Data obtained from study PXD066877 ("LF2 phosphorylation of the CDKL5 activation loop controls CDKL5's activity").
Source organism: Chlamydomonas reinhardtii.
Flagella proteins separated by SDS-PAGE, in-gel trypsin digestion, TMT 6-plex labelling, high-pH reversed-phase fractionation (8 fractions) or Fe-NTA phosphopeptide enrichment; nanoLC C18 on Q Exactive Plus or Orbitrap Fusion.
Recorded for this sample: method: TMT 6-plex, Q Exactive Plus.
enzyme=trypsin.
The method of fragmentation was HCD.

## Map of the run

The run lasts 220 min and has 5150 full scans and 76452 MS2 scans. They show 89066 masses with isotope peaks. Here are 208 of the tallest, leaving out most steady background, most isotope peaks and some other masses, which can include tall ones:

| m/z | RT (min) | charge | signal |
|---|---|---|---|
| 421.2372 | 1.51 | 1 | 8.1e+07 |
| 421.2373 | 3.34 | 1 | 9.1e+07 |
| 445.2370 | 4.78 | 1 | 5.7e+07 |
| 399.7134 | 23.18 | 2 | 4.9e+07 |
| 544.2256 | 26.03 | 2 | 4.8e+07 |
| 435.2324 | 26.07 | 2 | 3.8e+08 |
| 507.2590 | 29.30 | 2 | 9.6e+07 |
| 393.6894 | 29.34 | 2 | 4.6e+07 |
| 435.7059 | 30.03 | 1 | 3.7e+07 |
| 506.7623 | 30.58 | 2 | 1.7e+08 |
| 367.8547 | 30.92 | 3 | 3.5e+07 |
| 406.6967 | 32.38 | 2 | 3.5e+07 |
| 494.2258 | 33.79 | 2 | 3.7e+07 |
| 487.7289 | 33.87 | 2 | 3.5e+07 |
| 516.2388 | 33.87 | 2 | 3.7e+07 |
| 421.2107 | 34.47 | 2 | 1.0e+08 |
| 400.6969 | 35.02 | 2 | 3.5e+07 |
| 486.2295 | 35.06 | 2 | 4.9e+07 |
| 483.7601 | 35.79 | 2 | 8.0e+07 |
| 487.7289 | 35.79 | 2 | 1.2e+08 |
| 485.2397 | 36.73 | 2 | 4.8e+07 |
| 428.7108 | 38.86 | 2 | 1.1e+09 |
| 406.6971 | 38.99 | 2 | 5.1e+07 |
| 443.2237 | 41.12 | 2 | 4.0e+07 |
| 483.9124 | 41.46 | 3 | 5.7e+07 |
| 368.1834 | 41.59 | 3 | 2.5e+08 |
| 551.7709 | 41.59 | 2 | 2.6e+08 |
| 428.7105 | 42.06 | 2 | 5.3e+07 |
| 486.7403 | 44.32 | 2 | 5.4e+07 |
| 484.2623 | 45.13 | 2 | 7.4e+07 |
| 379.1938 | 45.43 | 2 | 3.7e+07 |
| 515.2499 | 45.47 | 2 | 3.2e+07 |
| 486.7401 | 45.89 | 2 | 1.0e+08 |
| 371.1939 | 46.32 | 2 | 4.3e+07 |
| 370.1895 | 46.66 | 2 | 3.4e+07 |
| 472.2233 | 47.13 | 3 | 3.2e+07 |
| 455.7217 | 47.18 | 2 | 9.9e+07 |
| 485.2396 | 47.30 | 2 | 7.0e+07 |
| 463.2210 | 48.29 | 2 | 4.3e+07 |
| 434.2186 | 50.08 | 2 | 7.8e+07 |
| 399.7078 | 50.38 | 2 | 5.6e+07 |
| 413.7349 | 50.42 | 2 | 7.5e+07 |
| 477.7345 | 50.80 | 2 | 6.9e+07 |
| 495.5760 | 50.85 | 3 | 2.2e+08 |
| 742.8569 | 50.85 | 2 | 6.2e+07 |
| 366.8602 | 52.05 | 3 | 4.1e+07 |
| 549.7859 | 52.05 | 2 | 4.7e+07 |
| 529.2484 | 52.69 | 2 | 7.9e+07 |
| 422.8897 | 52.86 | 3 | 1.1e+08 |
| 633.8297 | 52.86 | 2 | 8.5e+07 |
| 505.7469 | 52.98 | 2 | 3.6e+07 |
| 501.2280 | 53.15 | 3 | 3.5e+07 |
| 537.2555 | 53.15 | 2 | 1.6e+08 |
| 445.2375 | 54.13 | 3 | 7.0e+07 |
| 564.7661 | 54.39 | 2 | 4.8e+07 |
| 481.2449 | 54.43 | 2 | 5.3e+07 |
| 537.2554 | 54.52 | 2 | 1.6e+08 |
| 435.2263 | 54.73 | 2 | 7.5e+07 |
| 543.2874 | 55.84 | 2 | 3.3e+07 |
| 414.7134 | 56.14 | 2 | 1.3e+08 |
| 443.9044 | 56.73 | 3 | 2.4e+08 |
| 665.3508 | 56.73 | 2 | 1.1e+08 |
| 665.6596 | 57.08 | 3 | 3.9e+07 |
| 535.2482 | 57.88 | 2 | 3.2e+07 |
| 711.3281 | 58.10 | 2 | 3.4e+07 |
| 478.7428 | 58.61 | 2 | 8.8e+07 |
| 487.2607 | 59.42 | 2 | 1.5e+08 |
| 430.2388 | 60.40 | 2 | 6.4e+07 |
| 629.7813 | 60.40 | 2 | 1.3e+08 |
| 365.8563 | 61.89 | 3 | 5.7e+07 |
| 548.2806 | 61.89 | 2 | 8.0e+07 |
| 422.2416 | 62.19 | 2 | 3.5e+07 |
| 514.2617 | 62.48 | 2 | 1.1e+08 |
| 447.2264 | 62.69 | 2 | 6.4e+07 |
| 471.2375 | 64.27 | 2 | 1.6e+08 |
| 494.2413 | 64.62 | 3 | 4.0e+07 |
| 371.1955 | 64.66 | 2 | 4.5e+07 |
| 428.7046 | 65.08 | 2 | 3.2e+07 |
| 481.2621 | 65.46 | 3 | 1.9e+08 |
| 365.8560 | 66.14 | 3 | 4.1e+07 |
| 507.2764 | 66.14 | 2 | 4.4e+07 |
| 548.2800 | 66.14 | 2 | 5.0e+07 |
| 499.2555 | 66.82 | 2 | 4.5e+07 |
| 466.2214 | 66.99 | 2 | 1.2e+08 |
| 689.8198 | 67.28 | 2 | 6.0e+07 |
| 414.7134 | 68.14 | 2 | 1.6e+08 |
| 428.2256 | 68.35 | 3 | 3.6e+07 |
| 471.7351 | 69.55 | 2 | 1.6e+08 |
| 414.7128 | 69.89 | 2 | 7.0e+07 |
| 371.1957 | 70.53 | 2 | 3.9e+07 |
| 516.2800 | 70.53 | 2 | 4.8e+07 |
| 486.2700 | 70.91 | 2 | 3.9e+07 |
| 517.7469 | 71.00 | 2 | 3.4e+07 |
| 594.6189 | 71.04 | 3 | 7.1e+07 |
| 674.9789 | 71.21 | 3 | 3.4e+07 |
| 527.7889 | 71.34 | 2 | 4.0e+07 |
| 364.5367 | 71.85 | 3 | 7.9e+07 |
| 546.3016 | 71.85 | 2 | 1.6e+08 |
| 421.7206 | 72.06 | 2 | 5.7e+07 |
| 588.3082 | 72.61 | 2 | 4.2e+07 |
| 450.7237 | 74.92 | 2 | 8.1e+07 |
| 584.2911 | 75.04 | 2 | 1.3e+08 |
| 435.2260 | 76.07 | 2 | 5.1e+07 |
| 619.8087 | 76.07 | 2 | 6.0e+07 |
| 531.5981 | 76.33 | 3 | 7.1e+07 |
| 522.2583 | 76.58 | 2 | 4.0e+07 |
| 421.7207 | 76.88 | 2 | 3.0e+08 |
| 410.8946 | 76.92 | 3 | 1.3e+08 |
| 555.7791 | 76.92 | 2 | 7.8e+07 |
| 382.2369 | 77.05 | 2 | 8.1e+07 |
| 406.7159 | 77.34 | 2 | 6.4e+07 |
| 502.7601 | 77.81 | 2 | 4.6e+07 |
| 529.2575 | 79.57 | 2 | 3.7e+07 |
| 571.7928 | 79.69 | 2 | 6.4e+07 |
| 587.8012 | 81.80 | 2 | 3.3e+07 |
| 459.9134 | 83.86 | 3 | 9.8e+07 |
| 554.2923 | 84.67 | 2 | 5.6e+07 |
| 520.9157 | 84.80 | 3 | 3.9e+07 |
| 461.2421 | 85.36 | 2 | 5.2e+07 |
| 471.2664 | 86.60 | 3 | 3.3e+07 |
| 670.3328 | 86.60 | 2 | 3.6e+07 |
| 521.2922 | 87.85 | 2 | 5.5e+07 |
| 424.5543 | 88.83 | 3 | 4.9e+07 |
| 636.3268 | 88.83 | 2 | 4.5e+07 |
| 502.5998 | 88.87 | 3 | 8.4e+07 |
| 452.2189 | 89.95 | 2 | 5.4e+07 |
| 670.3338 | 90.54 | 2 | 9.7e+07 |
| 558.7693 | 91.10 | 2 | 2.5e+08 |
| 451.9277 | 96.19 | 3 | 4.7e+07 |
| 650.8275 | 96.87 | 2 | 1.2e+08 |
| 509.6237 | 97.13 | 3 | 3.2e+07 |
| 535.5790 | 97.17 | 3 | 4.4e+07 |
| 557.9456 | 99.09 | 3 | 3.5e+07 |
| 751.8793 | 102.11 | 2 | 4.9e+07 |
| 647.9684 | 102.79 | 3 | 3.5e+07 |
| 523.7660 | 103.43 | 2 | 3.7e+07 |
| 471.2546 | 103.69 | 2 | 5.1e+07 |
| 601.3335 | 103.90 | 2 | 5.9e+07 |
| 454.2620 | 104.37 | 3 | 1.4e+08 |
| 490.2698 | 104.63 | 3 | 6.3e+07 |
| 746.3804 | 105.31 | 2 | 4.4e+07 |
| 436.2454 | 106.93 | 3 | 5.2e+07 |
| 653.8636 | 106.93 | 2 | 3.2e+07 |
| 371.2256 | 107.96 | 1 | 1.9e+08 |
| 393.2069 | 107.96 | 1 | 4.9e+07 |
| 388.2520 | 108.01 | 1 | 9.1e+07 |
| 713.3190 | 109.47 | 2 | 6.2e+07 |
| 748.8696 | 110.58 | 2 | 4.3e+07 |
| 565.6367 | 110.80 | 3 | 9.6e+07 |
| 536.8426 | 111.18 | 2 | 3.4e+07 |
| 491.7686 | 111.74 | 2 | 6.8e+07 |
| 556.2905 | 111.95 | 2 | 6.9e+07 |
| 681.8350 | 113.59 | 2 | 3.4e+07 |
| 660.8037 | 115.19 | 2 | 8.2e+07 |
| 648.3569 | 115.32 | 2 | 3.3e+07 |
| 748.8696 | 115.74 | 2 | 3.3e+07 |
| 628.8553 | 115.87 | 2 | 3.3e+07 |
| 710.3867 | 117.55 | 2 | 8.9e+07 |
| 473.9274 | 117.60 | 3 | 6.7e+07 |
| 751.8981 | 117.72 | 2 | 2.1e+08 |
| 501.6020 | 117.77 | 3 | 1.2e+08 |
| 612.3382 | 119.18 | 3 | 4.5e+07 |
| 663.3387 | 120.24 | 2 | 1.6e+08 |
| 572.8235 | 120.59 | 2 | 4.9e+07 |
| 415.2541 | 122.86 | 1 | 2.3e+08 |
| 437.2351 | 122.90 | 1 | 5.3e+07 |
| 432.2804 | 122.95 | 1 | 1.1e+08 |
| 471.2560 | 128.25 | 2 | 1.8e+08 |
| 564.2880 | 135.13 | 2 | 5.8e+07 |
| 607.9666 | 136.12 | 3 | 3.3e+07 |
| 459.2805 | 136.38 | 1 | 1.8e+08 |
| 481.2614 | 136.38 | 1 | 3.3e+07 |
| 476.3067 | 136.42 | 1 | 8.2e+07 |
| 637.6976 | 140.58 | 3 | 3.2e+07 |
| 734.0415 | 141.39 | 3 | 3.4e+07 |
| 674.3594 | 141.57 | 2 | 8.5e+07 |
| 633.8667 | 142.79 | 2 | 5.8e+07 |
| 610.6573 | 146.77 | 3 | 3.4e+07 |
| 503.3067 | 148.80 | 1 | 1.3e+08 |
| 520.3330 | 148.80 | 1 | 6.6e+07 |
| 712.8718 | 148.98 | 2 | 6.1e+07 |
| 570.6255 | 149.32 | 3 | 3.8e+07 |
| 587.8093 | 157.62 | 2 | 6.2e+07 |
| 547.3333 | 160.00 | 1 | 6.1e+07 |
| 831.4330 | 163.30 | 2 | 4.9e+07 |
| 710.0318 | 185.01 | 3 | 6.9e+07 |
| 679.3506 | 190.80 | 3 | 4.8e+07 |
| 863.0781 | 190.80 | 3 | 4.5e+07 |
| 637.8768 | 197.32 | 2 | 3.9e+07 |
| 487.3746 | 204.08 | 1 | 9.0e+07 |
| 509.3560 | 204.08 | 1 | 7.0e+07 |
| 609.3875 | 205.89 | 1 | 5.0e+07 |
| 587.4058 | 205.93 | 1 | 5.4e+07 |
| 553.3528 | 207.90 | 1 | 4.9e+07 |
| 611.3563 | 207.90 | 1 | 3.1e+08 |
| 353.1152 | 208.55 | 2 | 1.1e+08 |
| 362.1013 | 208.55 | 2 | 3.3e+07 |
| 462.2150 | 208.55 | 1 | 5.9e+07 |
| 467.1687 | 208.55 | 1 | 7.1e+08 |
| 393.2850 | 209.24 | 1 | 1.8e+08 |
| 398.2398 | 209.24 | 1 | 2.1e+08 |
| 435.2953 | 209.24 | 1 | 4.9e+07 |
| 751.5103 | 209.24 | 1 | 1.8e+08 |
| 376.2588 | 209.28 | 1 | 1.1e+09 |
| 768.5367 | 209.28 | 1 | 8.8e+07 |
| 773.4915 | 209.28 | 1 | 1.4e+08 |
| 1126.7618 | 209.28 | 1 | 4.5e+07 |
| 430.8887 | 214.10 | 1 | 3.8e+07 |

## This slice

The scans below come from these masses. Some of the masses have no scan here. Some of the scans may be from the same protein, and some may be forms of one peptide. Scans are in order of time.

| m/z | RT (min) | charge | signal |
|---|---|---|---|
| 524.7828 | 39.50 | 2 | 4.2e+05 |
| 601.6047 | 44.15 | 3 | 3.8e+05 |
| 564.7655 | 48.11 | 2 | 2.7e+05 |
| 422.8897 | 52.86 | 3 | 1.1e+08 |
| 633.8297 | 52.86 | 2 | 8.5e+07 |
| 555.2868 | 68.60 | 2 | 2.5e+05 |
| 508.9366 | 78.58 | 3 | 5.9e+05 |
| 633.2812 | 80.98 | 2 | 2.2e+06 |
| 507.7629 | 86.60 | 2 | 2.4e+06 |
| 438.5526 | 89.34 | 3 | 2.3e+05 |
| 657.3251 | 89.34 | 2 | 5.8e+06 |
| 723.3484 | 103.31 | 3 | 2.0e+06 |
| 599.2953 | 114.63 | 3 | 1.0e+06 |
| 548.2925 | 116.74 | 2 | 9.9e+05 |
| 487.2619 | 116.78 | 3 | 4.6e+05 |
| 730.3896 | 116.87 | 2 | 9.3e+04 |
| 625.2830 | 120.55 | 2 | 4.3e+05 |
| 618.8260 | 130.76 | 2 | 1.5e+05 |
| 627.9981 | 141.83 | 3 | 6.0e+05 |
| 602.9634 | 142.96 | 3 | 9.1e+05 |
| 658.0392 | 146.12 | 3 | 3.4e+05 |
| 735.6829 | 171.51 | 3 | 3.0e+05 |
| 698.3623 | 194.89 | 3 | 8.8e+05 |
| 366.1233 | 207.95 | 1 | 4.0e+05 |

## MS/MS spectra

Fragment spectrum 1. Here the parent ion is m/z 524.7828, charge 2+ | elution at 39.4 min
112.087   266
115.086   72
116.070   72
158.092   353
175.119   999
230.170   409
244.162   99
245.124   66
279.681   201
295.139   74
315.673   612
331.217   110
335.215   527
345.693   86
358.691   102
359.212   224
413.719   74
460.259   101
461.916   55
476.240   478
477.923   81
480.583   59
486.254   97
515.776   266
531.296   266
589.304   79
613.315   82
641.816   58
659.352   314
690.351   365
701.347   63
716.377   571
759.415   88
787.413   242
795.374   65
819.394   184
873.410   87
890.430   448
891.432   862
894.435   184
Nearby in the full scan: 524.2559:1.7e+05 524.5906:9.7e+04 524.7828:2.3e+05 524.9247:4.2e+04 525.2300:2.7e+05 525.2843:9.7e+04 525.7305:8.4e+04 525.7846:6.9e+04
Best hit: [+229.1629]-ETAQGASR
Confidence: 99%
From: Kinesin-like protein (FLA8, A7LGV1)
Peak annotations:
- immonium R-NH3, 112.087
- y1-NH3, 158.092
- y1, 175.119
- tag ion, 230.170
- y2-NH3, 245.124
- a1, 331.217
- b1, 359.212
- b2, 460.259
- precursor-H2O++, 515.776
- b3, 531.296
- y6, 589.304
- b4, 659.352
- y7, 690.351
- b5, 716.377
- a6, 759.415
- b6, 787.413

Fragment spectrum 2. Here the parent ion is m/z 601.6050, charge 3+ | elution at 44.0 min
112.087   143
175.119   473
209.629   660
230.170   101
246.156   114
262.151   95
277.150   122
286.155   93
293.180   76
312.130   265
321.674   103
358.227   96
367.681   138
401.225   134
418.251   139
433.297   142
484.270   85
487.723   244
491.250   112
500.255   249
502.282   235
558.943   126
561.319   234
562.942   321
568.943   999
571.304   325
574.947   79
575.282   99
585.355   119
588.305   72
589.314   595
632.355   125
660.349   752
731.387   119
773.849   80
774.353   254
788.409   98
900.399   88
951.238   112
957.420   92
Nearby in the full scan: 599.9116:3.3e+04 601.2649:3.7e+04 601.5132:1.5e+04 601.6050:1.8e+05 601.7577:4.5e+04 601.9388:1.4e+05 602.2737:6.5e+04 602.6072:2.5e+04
Best hit: [+229.1629]-GAGSSAAGGGS[+79.9663]GSGDSRR
Confidence: 80%
Runners-up: [+229.1629]-GAGSSAAGGGSGS[+79.9663]GDSRR (confidence 15%)
From: Hcy-binding domain-containing protein (CHLRE_10g455650v5, A0A2K3DBI0)
Peak annotations (first sequence):
- immonium R-NH3, 112.087
- y1, 175.119
- y3++, 209.629
- tag ion, 230.170
- b2, 358.227
- y7++, 367.681
- y3-NH3, 401.225
- y3, 418.251
- b4-H2O, 484.270
- y11-H3PO4++, 487.723
- b4, 502.282
- a5, 561.319
- precursor-H3PO4+++, 568.943
- b5-H2O, 571.304
- b5, 589.314
- a6, 632.355
- b6, 660.349
- b7, 731.387
- b8, 788.409

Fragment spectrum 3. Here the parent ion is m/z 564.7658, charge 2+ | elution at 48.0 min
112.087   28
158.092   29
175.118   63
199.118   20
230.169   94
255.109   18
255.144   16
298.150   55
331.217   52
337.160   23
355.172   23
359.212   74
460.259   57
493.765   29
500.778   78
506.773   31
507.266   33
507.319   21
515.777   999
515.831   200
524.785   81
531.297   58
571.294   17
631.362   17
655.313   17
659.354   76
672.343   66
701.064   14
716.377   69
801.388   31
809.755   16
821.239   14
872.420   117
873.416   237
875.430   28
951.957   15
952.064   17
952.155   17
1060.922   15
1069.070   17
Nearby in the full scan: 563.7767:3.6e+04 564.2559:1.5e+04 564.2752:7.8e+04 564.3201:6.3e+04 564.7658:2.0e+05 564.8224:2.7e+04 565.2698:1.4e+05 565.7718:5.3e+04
Against scan 1, the neutral mass is about 79.97 Da heavier. Shared peaks include that scan's b1, b2, b3, b4, b5 and y1.
Best hit: [+229.1629]-ETAQGAS[+79.9663]R
Confidence: 85%
From: Kinesin-like protein (FLA8, A7LGV1)
Peak annotations:
- immonium R-NH3, 112.087
- y1-NH3, 158.092
- y1, 175.118
- tag ion, 230.169
- a1, 331.217
- b1, 359.212
- b2, 460.259
- precursor-H3PO4++, 515.777
- b3, 531.297
- y6-H3PO4, 571.294
- a4, 631.362
- b4, 659.354
- y7-H3PO4, 672.343
- b5, 716.377

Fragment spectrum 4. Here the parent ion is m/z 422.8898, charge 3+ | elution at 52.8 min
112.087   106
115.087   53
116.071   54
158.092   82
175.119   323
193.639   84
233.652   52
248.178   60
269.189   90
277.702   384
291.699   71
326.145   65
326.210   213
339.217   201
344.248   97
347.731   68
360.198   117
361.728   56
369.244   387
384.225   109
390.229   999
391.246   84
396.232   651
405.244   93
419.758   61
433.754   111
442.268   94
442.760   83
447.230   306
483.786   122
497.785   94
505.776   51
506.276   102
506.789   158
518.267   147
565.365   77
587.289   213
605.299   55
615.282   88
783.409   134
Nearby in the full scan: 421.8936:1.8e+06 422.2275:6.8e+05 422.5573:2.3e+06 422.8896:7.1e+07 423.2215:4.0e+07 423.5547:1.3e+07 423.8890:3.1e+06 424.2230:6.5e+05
Best hit: [+229.1629]-RPVS[+79.9663]ASGQR
Confidence: 99%
From: Kinesin-like protein (FLA8, A7LGV1)
Peak annotations:
- immonium R-NH3, 112.087
- y1-NH3, 158.092
- y1, 175.119
- b1++, 193.639
- b2-NH3++, 233.652
- b3++, 291.699
- b4-H3PO4++, 326.210
- y3, 360.198
- b5-H3PO4++, 361.728
- precursor-H3PO4+++, 390.229
- b6-H3PO4++, 405.244
- b7-H3PO4++, 433.754
- y4, 447.230
- b8-H3PO4++, 497.785
- y5, 518.267
- b3-NH3, 565.365
- y6-H3PO4, 587.289
- y8-H3PO4, 783.409

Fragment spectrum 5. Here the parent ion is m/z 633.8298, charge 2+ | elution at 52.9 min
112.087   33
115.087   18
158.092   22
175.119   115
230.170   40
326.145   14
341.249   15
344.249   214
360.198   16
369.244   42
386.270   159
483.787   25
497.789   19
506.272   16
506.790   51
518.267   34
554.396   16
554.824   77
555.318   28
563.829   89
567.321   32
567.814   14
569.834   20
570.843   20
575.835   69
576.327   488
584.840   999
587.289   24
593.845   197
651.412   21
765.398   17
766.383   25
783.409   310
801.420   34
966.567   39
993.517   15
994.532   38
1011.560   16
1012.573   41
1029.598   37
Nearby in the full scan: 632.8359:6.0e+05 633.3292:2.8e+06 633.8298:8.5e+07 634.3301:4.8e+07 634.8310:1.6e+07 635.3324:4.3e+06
Same neutral mass as scan 4, in a different charge state and at about the same time. Recurring here: that scan's y1, y3 and y5.
Best hit: [+229.1629]-RPVS[+79.9663]ASGQR
Confidence: 95%
From: Kinesin-like protein (FLA8, A7LGV1)
Peak annotations:
- immonium R-NH3, 112.087
- y1-NH3, 158.092
- y1, 175.119
- tag ion, 230.170
- y3, 360.198
- b1, 386.270
- b8-H3PO4++, 497.789
- y5, 518.267
- a3, 554.396
- precursor-H3PO4++, 584.840
- y6-H3PO4, 587.289
- b4-H3PO4, 651.412
- y8-H3PO4, 783.409

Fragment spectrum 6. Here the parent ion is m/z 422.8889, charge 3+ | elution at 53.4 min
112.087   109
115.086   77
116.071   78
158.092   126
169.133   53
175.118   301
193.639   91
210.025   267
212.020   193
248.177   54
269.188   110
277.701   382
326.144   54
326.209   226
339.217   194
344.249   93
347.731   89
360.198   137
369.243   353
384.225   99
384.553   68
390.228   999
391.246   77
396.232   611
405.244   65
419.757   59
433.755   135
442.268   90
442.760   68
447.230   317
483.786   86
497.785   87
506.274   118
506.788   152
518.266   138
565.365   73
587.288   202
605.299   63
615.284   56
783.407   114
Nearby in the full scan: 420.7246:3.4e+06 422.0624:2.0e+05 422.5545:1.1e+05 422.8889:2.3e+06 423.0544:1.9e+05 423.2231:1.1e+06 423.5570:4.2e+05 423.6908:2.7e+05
Same neutral mass as scan 5, at another charge. Recurring here: scan 5's y1, y3 and y5.
Best hit: [+229.1629]-RPVS[+79.9663]ASGQR
Confidence: 99%
From: Kinesin-like protein (FLA8, A7LGV1)
Peak annotations:
- immonium R-NH3, 112.087
- y1-NH3, 158.092
- y1, 175.118
- b1++, 193.639
- b4-H3PO4++, 326.209
- y3, 360.198
- precursor-H3PO4+++, 390.228
- b6-H3PO4++, 405.244
- b7-H3PO4++, 433.755
- y4, 447.230
- b8-H3PO4++, 497.785
- y5, 518.266
- b3-NH3, 565.365
- y6-H3PO4, 587.288
- y8-H3PO4, 783.407

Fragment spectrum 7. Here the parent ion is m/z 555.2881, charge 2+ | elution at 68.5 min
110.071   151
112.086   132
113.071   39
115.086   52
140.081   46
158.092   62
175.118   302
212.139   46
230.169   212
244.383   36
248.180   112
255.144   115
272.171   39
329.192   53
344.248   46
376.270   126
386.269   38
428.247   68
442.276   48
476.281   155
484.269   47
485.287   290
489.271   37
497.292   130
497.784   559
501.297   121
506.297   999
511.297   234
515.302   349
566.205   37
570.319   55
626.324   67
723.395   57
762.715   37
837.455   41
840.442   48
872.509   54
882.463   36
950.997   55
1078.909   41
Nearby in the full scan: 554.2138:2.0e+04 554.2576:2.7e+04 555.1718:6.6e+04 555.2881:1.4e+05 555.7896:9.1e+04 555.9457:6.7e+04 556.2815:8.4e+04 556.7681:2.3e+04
Best hit: [+229.1629]-RDS[+79.9663]LGPR
Confidence: 98%
From: Phosphodiesterase (CHLRE_16g664200v5, A0A2K3CTS8)
Peak annotations:
- immonium R-NH3, 112.086
- y1-NH3, 158.092
- y1, 175.118
- tag ion, 230.169
- y2-NH3, 255.144
- y2, 272.171
- y3, 329.192
- b1, 386.269
- y4, 442.276
- b2-NH3, 484.269
- b2, 501.297
- precursor-H3PO4++, 506.297
- y5-H3PO4, 511.297
- b3-H3PO4, 570.319
- y6-H3PO4, 626.324

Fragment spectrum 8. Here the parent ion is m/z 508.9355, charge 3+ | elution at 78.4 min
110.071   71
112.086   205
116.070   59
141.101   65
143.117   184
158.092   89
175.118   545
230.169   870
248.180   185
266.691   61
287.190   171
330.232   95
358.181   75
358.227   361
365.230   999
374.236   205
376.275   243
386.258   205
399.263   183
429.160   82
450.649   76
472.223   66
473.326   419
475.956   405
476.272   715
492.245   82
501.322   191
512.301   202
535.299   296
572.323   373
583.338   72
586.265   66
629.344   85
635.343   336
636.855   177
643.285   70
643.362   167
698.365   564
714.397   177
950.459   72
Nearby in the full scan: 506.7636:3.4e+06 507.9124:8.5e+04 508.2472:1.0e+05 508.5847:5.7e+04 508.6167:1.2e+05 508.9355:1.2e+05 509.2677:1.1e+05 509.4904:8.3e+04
Best hit: [+229.1629]-GAPGADAGS[+79.9663]K[+229.1629]R
Confidence: 99%
From: Uncharacterized protein (CHLRE_13g603050v5, A0A2K3D186)
Peak annotations:
- immonium R-NH3, 112.086
- y1-NH3, 158.092
- y1, 175.118
- tag ion, 230.169
- y2++, 266.691
- b1, 287.190
- a2, 330.232
- b2, 358.227
- y5-H3PO4++, 365.230
- precursor-H3PO4+++, 476.272
- b4, 512.301
- y9-H3PO4++, 535.299
- b5, 583.338
- b6, 698.365

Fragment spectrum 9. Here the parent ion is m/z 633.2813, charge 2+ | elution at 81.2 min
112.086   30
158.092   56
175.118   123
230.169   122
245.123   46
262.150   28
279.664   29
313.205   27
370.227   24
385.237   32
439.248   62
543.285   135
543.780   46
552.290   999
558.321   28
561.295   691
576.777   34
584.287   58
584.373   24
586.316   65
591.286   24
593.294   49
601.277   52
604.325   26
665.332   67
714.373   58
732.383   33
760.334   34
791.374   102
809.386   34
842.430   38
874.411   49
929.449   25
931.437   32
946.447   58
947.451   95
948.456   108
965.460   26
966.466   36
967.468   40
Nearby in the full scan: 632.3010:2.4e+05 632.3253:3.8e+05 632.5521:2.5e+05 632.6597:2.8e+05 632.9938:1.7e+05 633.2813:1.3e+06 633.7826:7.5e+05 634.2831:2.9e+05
Best hit: [+229.1629]-M[+15.9949]GS[+79.9663]FQQSR
Confidence: 90%
From: Uncharacterized protein (CHLRE_13g603050v5, A0A2K3D186)
Peak annotations:
- immonium R-NH3, 112.086
- y1-NH3, 158.092
- y1, 175.118
- tag ion, 230.169
- y2-NH3, 245.123
- y2, 262.150
- b2-CH4SO, 370.227
- precursor-H3PO4++, 584.287
- precursor-CH4SO++, 601.277
- y5, 665.332
- y7-H3PO4, 791.374

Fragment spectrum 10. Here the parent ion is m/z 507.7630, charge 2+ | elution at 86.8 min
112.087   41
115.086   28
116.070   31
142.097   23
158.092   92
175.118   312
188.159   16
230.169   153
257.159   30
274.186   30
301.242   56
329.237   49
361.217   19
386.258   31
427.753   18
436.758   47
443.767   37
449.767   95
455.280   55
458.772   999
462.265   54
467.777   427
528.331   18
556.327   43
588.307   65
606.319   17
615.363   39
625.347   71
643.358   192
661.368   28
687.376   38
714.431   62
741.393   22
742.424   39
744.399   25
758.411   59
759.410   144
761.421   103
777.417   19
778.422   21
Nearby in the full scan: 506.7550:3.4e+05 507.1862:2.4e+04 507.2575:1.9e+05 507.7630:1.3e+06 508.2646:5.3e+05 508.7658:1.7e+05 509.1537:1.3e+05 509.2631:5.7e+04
Best hit: [+229.1629]-VGS[+79.9663]TSVR
Confidence: 55%
From: Uncharacterized protein (CHLRE_13g603050v5, A0A2K3D186), if the peptide is right
Peak annotations:
- immonium R-NH3, 112.087
- y1-NH3, 158.092
- y1, 175.118
- tag ion, 230.169
- y2-NH3, 257.159
- y2, 274.186
- a1, 301.242
- b1, 329.237
- y3, 361.217
- b2, 386.258
- b3-H3PO4, 455.280
- precursor-H3PO4++, 458.772
- y4, 462.265
- b4-H3PO4, 556.327
- y6-H3PO4, 588.307
- b5-H3PO4, 643.358
- b6-H3PO4, 742.424

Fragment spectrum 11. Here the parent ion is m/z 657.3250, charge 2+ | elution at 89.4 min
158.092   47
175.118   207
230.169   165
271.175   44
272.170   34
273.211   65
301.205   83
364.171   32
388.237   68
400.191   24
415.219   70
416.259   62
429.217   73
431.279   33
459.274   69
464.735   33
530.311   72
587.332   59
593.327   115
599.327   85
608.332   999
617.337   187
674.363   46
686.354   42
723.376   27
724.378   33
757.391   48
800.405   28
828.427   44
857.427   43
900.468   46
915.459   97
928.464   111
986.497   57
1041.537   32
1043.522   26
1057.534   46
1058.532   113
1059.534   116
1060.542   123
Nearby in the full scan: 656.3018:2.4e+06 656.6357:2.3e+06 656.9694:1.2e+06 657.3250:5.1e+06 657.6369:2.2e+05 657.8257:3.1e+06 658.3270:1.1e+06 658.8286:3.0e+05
Best hit: [+229.1629]-ASAAGSGS[+79.9663]GALR
Confidence: 95%
From: Uncharacterized protein (CHLRE_13g603050v5, A0A2K3D186)
Peak annotations:
- y1-NH3, 158.092
- y1, 175.118
- tag ion, 230.169
- y2-NH3, 271.175
- a1, 273.211
- b1, 301.205
- b2, 388.237
- y4, 416.259
- a3, 431.279
- b3, 459.274
- b4, 530.311
- b5, 587.332
- precursor-H3PO4++, 608.332
- b6, 674.363
- y8-H3PO4, 686.354
- y9-H3PO4, 757.391
- b8-H3PO4, 800.405
- y10-H3PO4, 828.427
- b9-H3PO4, 857.427
- y11-H3PO4, 915.459
- b10-H3PO4, 928.464
- b11-H3PO4, 1041.537

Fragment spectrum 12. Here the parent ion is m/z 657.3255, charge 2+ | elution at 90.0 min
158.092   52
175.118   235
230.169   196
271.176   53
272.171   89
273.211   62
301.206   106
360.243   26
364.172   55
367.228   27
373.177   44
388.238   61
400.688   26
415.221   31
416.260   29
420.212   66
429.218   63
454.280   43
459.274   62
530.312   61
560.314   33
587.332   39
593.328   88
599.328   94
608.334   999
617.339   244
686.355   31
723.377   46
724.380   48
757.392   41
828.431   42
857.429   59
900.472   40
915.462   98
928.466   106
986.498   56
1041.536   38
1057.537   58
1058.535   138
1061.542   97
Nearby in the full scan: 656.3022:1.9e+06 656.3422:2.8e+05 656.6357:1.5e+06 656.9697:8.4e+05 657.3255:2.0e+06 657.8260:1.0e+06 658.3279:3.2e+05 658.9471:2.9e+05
The same precursor as scan 11. A modification may sit on another residue here, which would move the fragments between the two sites. The peaks in common include scan 11's b1, b2, b3, b4, b5, y1 and y4.
Best hit: [+229.1629]-ASAAGS[+79.9663]GSGALR
Confidence: 90%
Runners-up: [+229.1629]-ASAAGSGS[+79.9663]GALR (confidence 10%)
From: Uncharacterized protein (CHLRE_13g603050v5, A0A2K3D186)
Peak annotations (first sequence):
- y1-NH3, 158.092
- y1, 175.118
- tag ion, 230.169
- y2-NH3, 271.176
- a1, 273.211
- b1, 301.206
- a2, 360.243
- b2, 388.238
- y4, 416.260
- b3, 459.274
- b4, 530.312
- y6, 560.314
- b5, 587.332
- precursor-H3PO4++, 608.334
- y8-H3PO4, 686.355
- y9-H3PO4, 757.392
- y10-H3PO4, 828.431
- b9-H3PO4, 857.429
- y11-H3PO4, 915.462
- b10-H3PO4, 928.466

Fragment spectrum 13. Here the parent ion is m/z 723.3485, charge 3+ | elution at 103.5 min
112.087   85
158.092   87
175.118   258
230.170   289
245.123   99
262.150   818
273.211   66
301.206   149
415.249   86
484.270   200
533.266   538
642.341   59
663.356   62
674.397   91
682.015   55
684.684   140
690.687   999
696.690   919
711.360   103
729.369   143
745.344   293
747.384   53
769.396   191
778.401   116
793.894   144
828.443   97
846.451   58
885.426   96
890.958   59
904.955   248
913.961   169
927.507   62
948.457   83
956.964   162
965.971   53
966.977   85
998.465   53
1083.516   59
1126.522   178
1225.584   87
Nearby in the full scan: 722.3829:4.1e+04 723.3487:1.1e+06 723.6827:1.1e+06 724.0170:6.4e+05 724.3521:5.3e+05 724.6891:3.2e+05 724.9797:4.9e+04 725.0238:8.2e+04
Best hit: [+229.1629]-ANS[+79.9663]GTSVVGANRPDAAESR
Confidence: 95%
From: Uncharacterized protein (CHLRE_13g603050v5, A0A2K3D186)
Peak annotations:
- immonium R-NH3, 112.087
- y1-NH3, 158.092
- y1, 175.118
- tag ion, 230.170
- y2-NH3, 245.123
- y2, 262.150
- a1, 273.211
- b1, 301.206
- b2, 415.249
- b3-H3PO4, 484.270
- y5, 533.266
- b5-H3PO4, 642.341
- b12-H3PO4++, 663.356
- precursor-H3PO4+++, 690.687
- b6-H3PO4, 729.369
- y7, 745.344
- b14-H3PO4++, 769.396
- y16++, 793.894
- b7-H3PO4, 828.443
- y18-H3PO4++, 885.426
- b17-H3PO4++, 904.955
- b8-H3PO4, 927.507
- y9-NH3, 998.465
- y11-NH3, 1126.522
- y12-NH3, 1225.584

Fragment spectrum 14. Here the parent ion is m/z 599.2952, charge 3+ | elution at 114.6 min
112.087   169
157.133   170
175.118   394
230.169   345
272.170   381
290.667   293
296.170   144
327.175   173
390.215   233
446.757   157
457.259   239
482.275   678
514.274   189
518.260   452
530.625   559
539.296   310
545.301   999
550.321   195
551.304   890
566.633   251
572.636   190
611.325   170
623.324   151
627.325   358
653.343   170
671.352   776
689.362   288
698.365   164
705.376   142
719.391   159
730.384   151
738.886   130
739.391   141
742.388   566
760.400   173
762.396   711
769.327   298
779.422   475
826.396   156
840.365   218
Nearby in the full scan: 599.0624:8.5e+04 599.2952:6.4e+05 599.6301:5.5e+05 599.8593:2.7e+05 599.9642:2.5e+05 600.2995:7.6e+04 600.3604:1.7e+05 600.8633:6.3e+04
Best hit: [+229.1629]-GTS[+79.9663]VDAIGGGPM[+15.9949]RPR
Confidence: 50%
Runners-up: [+229.1629]-GT[+79.9663]SVDAIGGGPM[+15.9949]RPR (confidence 40%)
From: Uncharacterized protein (CHLRE_13g603050v5, A0A2K3D186)
Peak annotations (first sequence):
- immonium R-NH3, 112.087
- y1, 175.118
- tag ion, 230.169
- y2, 272.170
- b3-H3PO4, 457.259
- y10-CH4SO++, 482.275
- y10++, 514.274
- precursor-H3PO4+++, 566.633
- b5-H3PO4, 671.352
- b6-H3PO4, 742.388
- b14-H3PO4++, 762.396
- b5, 769.327
- y8-CH4SO, 779.422
- y8-NH3, 826.396
- b6, 840.365

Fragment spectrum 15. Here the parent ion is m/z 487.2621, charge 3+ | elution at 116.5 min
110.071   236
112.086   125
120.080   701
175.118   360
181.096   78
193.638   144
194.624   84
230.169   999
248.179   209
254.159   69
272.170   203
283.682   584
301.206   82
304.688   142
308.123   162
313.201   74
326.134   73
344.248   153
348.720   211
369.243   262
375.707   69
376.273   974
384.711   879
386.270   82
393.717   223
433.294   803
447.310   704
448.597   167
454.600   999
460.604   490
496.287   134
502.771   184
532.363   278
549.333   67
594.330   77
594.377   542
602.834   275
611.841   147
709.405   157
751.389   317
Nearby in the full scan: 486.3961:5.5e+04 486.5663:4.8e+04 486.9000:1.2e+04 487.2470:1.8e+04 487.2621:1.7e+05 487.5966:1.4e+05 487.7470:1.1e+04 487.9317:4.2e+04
Best hit: [+229.1629]-RPT[+79.9663]SDFAK[+229.1629]
Confidence: 90%
Runners-up: [+229.1629]-RPTS[+79.9663]DFAK[+229.1629] (confidence 10%)
From: Kinesin-like protein (FLA8, A7LGV1)
Peak annotations (first sequence):
- immonium R-NH3, 112.086
- immonium F, 120.080
- b1++, 193.638
- tag ion, 230.169
- b3-H3PO4++, 283.682
- y1, 376.273
- b5-H3PO4++, 384.711
- b1, 386.270
- y2, 447.310
- precursor-H3PO4+++, 454.600
- y3, 594.377
- y4, 709.405

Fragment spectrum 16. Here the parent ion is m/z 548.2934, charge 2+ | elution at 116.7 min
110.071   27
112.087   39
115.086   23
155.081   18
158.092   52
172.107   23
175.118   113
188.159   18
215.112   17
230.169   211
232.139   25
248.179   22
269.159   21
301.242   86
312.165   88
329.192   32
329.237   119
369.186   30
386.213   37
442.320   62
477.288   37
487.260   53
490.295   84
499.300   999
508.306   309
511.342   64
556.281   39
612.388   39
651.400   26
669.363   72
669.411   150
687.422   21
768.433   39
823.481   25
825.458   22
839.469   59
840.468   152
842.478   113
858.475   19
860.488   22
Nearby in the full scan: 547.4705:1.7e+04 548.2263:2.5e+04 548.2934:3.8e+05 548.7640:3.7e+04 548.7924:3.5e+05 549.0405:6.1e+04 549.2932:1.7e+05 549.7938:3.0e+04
Best hit: [+229.1629]-VLS[+79.9663]TGPGR
Confidence: 99%
From: Uncharacterized protein (CHLRE_13g603050v5, A0A2K3D186)
Peak annotations:
- immonium R-NH3, 112.087
- int. GP, 155.081
- y1-NH3, 158.092
- y1, 175.118
- y2-NH3, 215.112
- tag ion, 230.169
- y2, 232.139
- a1, 301.242
- y3-NH3, 312.165
- y3, 329.192
- b1, 329.237
- y4-NH3, 369.186
- y4, 386.213
- b2, 442.320
- y5, 487.260
- precursor-H3PO4++, 499.300
- b3-H3PO4, 511.342
- y6-H3PO4, 556.281
- b4-H3PO4, 612.388
- y7-H3PO4, 669.363
- b5-H3PO4, 669.411
- b7-H3PO4, 823.481

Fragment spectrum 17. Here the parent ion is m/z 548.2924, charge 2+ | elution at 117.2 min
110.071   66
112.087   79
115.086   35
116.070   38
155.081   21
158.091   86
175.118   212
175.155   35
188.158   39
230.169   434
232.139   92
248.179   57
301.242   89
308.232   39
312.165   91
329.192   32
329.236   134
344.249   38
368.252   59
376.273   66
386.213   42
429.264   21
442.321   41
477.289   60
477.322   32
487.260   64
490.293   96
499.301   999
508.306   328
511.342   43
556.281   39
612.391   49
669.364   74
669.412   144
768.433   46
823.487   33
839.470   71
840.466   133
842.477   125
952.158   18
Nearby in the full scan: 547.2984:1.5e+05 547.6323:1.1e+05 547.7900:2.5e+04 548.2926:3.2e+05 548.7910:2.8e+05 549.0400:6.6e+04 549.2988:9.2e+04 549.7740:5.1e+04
Same precursor as scan 16. Shared peaks include that scan's b1, b2, y1, y2, y3, y4 and y5.
Best hit: [+229.1629]-VLS[+79.9663]TGPGR
Confidence: 99%
From: Uncharacterized protein (CHLRE_13g603050v5, A0A2K3D186)
Peak annotations:
- immonium R-NH3, 112.087
- int. GP, 155.081
- y1-NH3, 158.091
- y1, 175.118
- tag ion, 230.169
- y2, 232.139
- a1, 301.242
- y3-NH3, 312.165
- y3, 329.192
- b1, 329.236
- y4, 386.213
- b2, 442.321
- y5, 487.260
- precursor-H3PO4++, 499.301
- b3-H3PO4, 511.342
- y6-H3PO4, 556.281
- b4-H3PO4, 612.391
- y7-H3PO4, 669.364
- b5-H3PO4, 669.412
- b7-H3PO4, 823.487

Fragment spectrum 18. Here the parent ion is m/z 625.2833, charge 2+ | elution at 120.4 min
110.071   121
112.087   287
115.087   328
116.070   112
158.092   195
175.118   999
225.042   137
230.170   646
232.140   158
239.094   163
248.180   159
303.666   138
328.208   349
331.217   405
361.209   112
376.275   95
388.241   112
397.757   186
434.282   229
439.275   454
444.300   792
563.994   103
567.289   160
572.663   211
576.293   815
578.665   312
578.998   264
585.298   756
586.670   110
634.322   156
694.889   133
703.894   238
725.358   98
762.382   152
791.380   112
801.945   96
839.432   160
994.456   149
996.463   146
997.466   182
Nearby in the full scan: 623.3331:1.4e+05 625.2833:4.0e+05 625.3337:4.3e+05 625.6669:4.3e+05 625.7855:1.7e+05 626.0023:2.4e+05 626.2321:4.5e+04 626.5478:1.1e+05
Best hit: [+229.1629]-MGS[+79.9663]FQQSR
Confidence: 85%
Runners-up: [+229.1629]-MGSFQQS[+79.9663]R (confidence 15%)
From: Uncharacterized protein (CHLRE_13g603050v5, A0A2K3D186)
Peak annotations (first sequence):
- immonium R-NH3, 112.087
- y1-NH3, 158.092
- y1, 175.118
- tag ion, 230.170
- b1, 361.209
- precursor-H3PO4++, 576.293
- b4-H3PO4, 634.322
- b5-H3PO4, 762.382
- y7-H3PO4, 791.380

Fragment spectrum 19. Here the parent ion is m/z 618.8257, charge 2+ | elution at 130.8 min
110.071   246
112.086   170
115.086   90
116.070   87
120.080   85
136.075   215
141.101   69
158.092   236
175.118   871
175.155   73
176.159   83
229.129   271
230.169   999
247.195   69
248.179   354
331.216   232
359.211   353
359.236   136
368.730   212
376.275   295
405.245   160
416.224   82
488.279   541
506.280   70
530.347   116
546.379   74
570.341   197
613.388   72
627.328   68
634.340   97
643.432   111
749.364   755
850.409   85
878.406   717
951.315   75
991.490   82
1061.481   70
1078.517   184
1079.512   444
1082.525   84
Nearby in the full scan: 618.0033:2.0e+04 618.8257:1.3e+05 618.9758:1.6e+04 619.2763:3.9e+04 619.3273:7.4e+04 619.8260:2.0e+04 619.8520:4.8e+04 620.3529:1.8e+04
Best hit: [+229.1629]-EFQDEIAR
Confidence: 99%
From: Kinesin-like protein (FLA8, A7LGV1)
Peak annotations:
- immonium R-NH3, 112.086
- immonium F, 120.080
- y1-NH3, 158.092
- y1, 175.118
- y2-NH3, 229.129
- tag ion, 230.169
- a1, 331.216
- b1, 359.211
- y3, 359.236
- y4, 488.279
- b2, 506.280
- b3, 634.340
- b4, 749.364
- a5, 850.409
- b5, 878.406
- b6, 991.490

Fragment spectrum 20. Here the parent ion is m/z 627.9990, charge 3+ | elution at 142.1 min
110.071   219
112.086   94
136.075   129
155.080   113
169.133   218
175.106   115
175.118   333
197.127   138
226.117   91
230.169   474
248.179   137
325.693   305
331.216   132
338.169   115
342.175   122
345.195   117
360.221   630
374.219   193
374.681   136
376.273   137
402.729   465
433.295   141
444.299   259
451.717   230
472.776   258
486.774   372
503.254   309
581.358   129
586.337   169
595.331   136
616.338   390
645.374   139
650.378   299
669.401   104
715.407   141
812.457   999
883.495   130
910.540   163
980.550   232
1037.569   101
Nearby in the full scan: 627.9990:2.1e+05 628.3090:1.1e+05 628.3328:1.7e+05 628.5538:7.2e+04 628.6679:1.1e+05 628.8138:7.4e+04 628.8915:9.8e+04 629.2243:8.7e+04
Best hit: [+229.1629]-TLHS[+79.9663]PGPAPVLGSPSR
Confidence: 99%
From: Uncharacterized protein (CHLRE_13g603050v5, A0A2K3D186)
Peak annotations:
- immonium H, 110.071
- immonium R-NH3, 112.086
- int. PG, 155.080
- int. PV-CO, 169.133
- y1, 175.118
- int. PV, 197.127
- int. GPA, 226.117
- tag ion, 230.169
- b4-H3PO4++, 325.693
- b1, 331.216
- y3-NH3, 342.175
- b5-H3PO4++, 374.219
- b4++, 374.681
- b6-H3PO4++, 402.729
- b2, 444.299
- b6++, 451.717
- b8-H3PO4++, 486.774
- y5, 503.254
- b3, 581.358
- precursor-H3PO4+++, 595.331
- y6, 616.338
- b4-H3PO4, 650.378
- y7, 715.407
- y8, 812.457
- y9, 883.495
- y10, 980.550
- y11, 1037.569

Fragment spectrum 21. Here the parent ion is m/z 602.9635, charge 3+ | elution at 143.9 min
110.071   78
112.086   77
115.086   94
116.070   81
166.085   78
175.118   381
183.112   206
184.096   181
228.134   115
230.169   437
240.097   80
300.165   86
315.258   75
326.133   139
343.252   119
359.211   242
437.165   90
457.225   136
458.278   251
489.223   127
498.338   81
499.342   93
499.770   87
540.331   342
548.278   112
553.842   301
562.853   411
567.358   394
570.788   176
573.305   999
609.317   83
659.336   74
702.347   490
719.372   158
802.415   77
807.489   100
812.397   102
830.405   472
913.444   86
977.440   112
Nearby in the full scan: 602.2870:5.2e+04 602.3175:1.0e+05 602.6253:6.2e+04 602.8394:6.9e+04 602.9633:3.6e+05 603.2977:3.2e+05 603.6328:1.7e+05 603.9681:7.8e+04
Best hit: no reliable match

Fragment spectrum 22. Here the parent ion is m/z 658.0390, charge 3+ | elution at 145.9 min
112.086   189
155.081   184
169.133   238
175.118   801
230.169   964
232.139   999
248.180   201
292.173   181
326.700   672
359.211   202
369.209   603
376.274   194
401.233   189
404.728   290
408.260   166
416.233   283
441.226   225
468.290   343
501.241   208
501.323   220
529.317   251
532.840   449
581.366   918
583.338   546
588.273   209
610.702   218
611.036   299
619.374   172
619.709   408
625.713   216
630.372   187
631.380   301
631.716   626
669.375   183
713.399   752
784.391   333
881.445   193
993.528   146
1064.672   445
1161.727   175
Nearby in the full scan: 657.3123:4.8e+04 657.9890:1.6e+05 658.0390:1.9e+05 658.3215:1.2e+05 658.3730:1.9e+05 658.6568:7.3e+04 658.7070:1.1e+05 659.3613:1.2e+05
Best hit: [+229.1629]-EGLTT[+79.9663]PPAAK[+229.1629]PPVR
Confidence: 90%
Runners-up: [+229.1629]-EGLT[+79.9663]TPPAAK[+229.1629]PPVR (confidence 10%)
From: Uncharacterized protein (CHLRE_13g603050v5, A0A2K3D186)
Peak annotations (first sequence):
- immonium R-NH3, 112.086
- y1, 175.118
- tag ion, 230.169
- b1, 359.211
- b2, 416.233
- y4, 468.290
- a3, 501.323
- b3, 529.317
- y8++, 532.840
- y9++, 581.366
- b5-H3PO4, 713.399
- y8, 1064.672
- y9, 1161.727

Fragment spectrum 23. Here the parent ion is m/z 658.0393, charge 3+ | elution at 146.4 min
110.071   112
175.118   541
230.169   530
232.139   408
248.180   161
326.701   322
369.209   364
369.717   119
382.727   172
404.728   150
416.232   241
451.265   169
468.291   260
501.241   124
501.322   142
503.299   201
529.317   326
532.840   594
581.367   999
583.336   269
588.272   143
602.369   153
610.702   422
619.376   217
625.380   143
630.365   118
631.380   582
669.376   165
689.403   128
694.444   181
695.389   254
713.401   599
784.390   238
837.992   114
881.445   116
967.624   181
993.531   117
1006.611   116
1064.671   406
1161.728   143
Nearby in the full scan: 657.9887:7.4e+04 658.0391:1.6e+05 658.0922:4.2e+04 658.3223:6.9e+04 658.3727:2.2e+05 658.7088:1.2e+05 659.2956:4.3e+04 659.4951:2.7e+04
The same precursor as scan 22. Shared peaks include that scan's b2, b3, y1, y4, y8, y8++, y9 and y9++.
Best hit: [+229.1629]-EGLTT[+79.9663]PPAAK[+229.1629]PPVR
Confidence: 98%
From: Uncharacterized protein (CHLRE_13g603050v5, A0A2K3D186)
Peak annotations:
- y1, 175.118
- tag ion, 230.169
- b2, 416.232
- y4-NH3, 451.265
- y4, 468.291
- a3, 501.322
- b3, 529.317
- y8++, 532.840
- y9++, 581.367
- a4, 602.369
- precursor-H3PO4+++, 625.380
- b4, 630.365
- int. PPAAK[+229.1629], 694.444
- b5-H3PO4, 713.401
- y7, 967.624
- y8, 1064.671
- y9, 1161.728

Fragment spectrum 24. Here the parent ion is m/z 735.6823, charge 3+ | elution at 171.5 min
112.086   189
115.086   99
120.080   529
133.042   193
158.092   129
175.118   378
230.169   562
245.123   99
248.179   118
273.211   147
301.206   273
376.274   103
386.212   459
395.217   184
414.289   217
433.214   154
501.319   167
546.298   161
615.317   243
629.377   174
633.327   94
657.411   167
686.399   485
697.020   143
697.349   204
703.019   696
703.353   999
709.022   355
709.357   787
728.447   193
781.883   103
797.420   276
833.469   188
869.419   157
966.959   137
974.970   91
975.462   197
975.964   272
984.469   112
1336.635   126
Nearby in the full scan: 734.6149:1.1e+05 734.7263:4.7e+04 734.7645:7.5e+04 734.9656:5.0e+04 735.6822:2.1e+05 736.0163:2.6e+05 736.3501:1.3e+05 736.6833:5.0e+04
Best hit: [+229.1629]-ALSQGFC[+57.0215]EVDRS[+79.9663]LGNSR
Confidence: 99%
From: PPM-type phosphatase domain-containing protein (CHLRE_01g030200v5, A8HQG8)
Peak annotations:
- immonium R-NH3, 112.086
- immonium F, 120.080
- immonium C(cam), 133.042
- y1-NH3, 158.092
- y1, 175.118
- tag ion, 230.169
- y2-NH3, 245.123
- a1, 273.211
- b1, 301.206
- y7-H3PO4++, 386.212
- b2, 414.289
- y4, 433.214
- b3, 501.319
- y5, 546.298
- y6-H3PO4, 615.317
- b4, 629.377
- b5, 686.399
- precursor-H3PO4+++, 703.019
- precursor-H3PO4+++ isotope, 703.353
- b6, 833.469
- b10, 1336.635

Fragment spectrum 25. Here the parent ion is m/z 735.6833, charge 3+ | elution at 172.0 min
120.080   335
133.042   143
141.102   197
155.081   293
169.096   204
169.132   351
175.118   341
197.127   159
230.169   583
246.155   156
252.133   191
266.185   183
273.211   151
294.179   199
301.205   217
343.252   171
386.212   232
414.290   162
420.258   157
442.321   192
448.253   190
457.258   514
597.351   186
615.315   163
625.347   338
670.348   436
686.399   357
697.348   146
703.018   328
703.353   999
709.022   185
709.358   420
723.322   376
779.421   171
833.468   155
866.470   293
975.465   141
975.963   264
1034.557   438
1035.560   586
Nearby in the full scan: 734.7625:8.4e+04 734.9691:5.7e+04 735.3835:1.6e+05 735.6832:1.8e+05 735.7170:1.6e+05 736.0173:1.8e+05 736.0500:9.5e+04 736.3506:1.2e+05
Best hit: [+229.1629]-ALSQGFC[+57.0215]EVDRSLGNS[+79.9663]R
Confidence: 45%
Runners-up: [+229.1629]-ALSQGFC[+57.0215]EVDRS[+79.9663]LGNSR (confidence 45%)
From: PPM-type phosphatase domain-containing protein (CHLRE_01g030200v5, A8HQG8)
Peak annotations (first sequence):
- immonium F, 120.080
- immonium C(cam), 133.042
- y1, 175.118
- tag ion, 230.169
- a1, 273.211
- b1, 301.205
- y7-H3PO4++, 386.212
- b2, 414.290
- y6-H3PO4, 615.315
- b5, 686.399
- precursor-H3PO4+++, 703.018
- b6, 833.468

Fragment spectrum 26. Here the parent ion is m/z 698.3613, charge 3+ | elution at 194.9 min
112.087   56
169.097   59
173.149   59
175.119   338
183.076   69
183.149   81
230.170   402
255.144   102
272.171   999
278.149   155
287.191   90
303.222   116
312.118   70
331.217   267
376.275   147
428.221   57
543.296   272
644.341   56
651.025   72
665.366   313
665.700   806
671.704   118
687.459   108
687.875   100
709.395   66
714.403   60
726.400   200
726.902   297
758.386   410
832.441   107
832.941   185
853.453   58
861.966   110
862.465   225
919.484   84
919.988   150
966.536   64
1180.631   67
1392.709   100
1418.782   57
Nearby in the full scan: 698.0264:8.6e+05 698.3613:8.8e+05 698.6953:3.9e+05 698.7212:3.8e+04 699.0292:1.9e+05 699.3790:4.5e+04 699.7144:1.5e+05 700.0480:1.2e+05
Best hit: [+42.0106]-S[+79.9663]AEVATTSGLGAPAAPTLK[+229.1629]
Confidence: 25%
Runners-up: [+229.1629]-T[+79.9663]SSGGLHSIRGGSARAGGR (confidence 20%); [+42.0106]-SAEVATTS[+79.9663]GLGAPAAPTLK[+229.1629] (confidence 5%)
From: Uncharacterized protein (CHLRE_12g552900v5, A0A2K3D611), if the peptide is right
Peak annotations (first sequence):
- b2-H3PO4, 183.076
- tag ion, 230.170
- y3-NH3++, 287.191
- b3-H3PO4, 312.118
- y1, 376.275
- precursor-H3PO4+++, 665.700
- y4, 687.459

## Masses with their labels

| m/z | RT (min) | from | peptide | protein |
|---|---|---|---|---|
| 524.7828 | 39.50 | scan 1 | [+229.1629]-ETAQGASR | FLA8 |
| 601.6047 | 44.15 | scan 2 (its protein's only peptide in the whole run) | [+229.1629]-GAGSSAAGGGS[+79.9663]GSGDSRR (site uncertain) | Hcy-binding domain-containing protein (A0A2K3DBI0) (rests on one peptide) |
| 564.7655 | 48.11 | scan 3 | [+229.1629]-ETAQGAS[+79.9663]R | FLA8 |
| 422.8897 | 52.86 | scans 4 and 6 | [+229.1629]-RPVS[+79.9663]ASGQR | FLA8 |
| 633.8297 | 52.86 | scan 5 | [+229.1629]-RPVS[+79.9663]ASGQR | FLA8 |
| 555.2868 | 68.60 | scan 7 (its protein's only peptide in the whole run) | [+229.1629]-RDS[+79.9663]LGPR | Phosphodiesterase (A0A2K3CTS8) (rests on one peptide) |
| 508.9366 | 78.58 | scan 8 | [+229.1629]-GAPGADAGS[+79.9663]K[+229.1629]R | Uncharacterized protein (A0A2K3D186) |
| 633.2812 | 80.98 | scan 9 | [+229.1629]-M[+15.9949]GS[+79.9663]FQQSR | Uncharacterized protein (A0A2K3D186) |
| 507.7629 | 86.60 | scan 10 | [+229.1629]-VGS[+79.9663]TSVR (uncertain) | Uncharacterized protein (A0A2K3D186), if the peptide is right |
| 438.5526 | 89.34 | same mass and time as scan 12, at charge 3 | [+229.1629]-ASAAGS[+79.9663]GSGALR (site uncertain) | Uncharacterized protein (A0A2K3D186) |
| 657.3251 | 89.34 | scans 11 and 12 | [+229.1629]-ASAAGSGS[+79.9663]GALR | Uncharacterized protein (A0A2K3D186) |
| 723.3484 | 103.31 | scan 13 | [+229.1629]-ANS[+79.9663]GTSVVGANRPDAAESR | Uncharacterized protein (A0A2K3D186) |
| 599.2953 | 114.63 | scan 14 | [+229.1629]-GTS[+79.9663]VDAIGGGPM[+15.9949]RPR (site uncertain) | Uncharacterized protein (A0A2K3D186) |
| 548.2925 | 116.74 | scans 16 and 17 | [+229.1629]-VLS[+79.9663]TGPGR | Uncharacterized protein (A0A2K3D186) |
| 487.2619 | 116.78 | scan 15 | [+229.1629]-RPT[+79.9663]SDFAK[+229.1629] (site uncertain) | FLA8 |
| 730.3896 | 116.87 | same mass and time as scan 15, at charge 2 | [+229.1629]-RPT[+79.9663]SDFAK[+229.1629] (site uncertain) | FLA8 |
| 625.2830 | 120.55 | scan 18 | [+229.1629]-MGS[+79.9663]FQQSR (site uncertain) | Uncharacterized protein (A0A2K3D186) |
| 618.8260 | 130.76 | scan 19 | [+229.1629]-EFQDEIAR | FLA8 |
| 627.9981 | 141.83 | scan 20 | [+229.1629]-TLHS[+79.9663]PGPAPVLGSPSR | Uncharacterized protein (A0A2K3D186) |
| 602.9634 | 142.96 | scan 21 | no label | - |
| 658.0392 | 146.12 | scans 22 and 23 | [+229.1629]-EGLTT[+79.9663]PPAAK[+229.1629]PPVR | Uncharacterized protein (A0A2K3D186) |
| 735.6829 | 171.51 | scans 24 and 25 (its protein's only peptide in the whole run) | [+229.1629]-ALSQGFC[+57.0215]EVDRS[+79.9663]LGNSR | PPM-type phosphatase domain-containing protein (A8HQG8) (rests on one peptide) |
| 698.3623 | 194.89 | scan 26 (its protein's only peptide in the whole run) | [+42.0106]-S[+79.9663]AEVATTSGLGAPAAPTLK[+229.1629] (only a guess) | Uncharacterized protein (A0A2K3D611), if the peptide is right (rests on one peptide) |
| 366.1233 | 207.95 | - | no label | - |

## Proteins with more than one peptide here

- Scans 1, 3, 4, 5, 6, 15 and 19: 4 peptides of Kinesin-like protein (FLA8, A7LGV1). These scans cover residues 353-360 and 652-676 of its 768 residues.
- Scans 8, 9, 11, 12, 13, 14, 16, 17, 18, 20, 22 and 23: 8 peptides of Uncharacterized protein (CHLRE_13g603050v5, A0A2K3D186). These scans cover residues 36-49, 178-196, 288-298, 459-466, 473-487, 789-796, 864-875 and 897-912 of its 950 residues. Scan 10 may belong here too.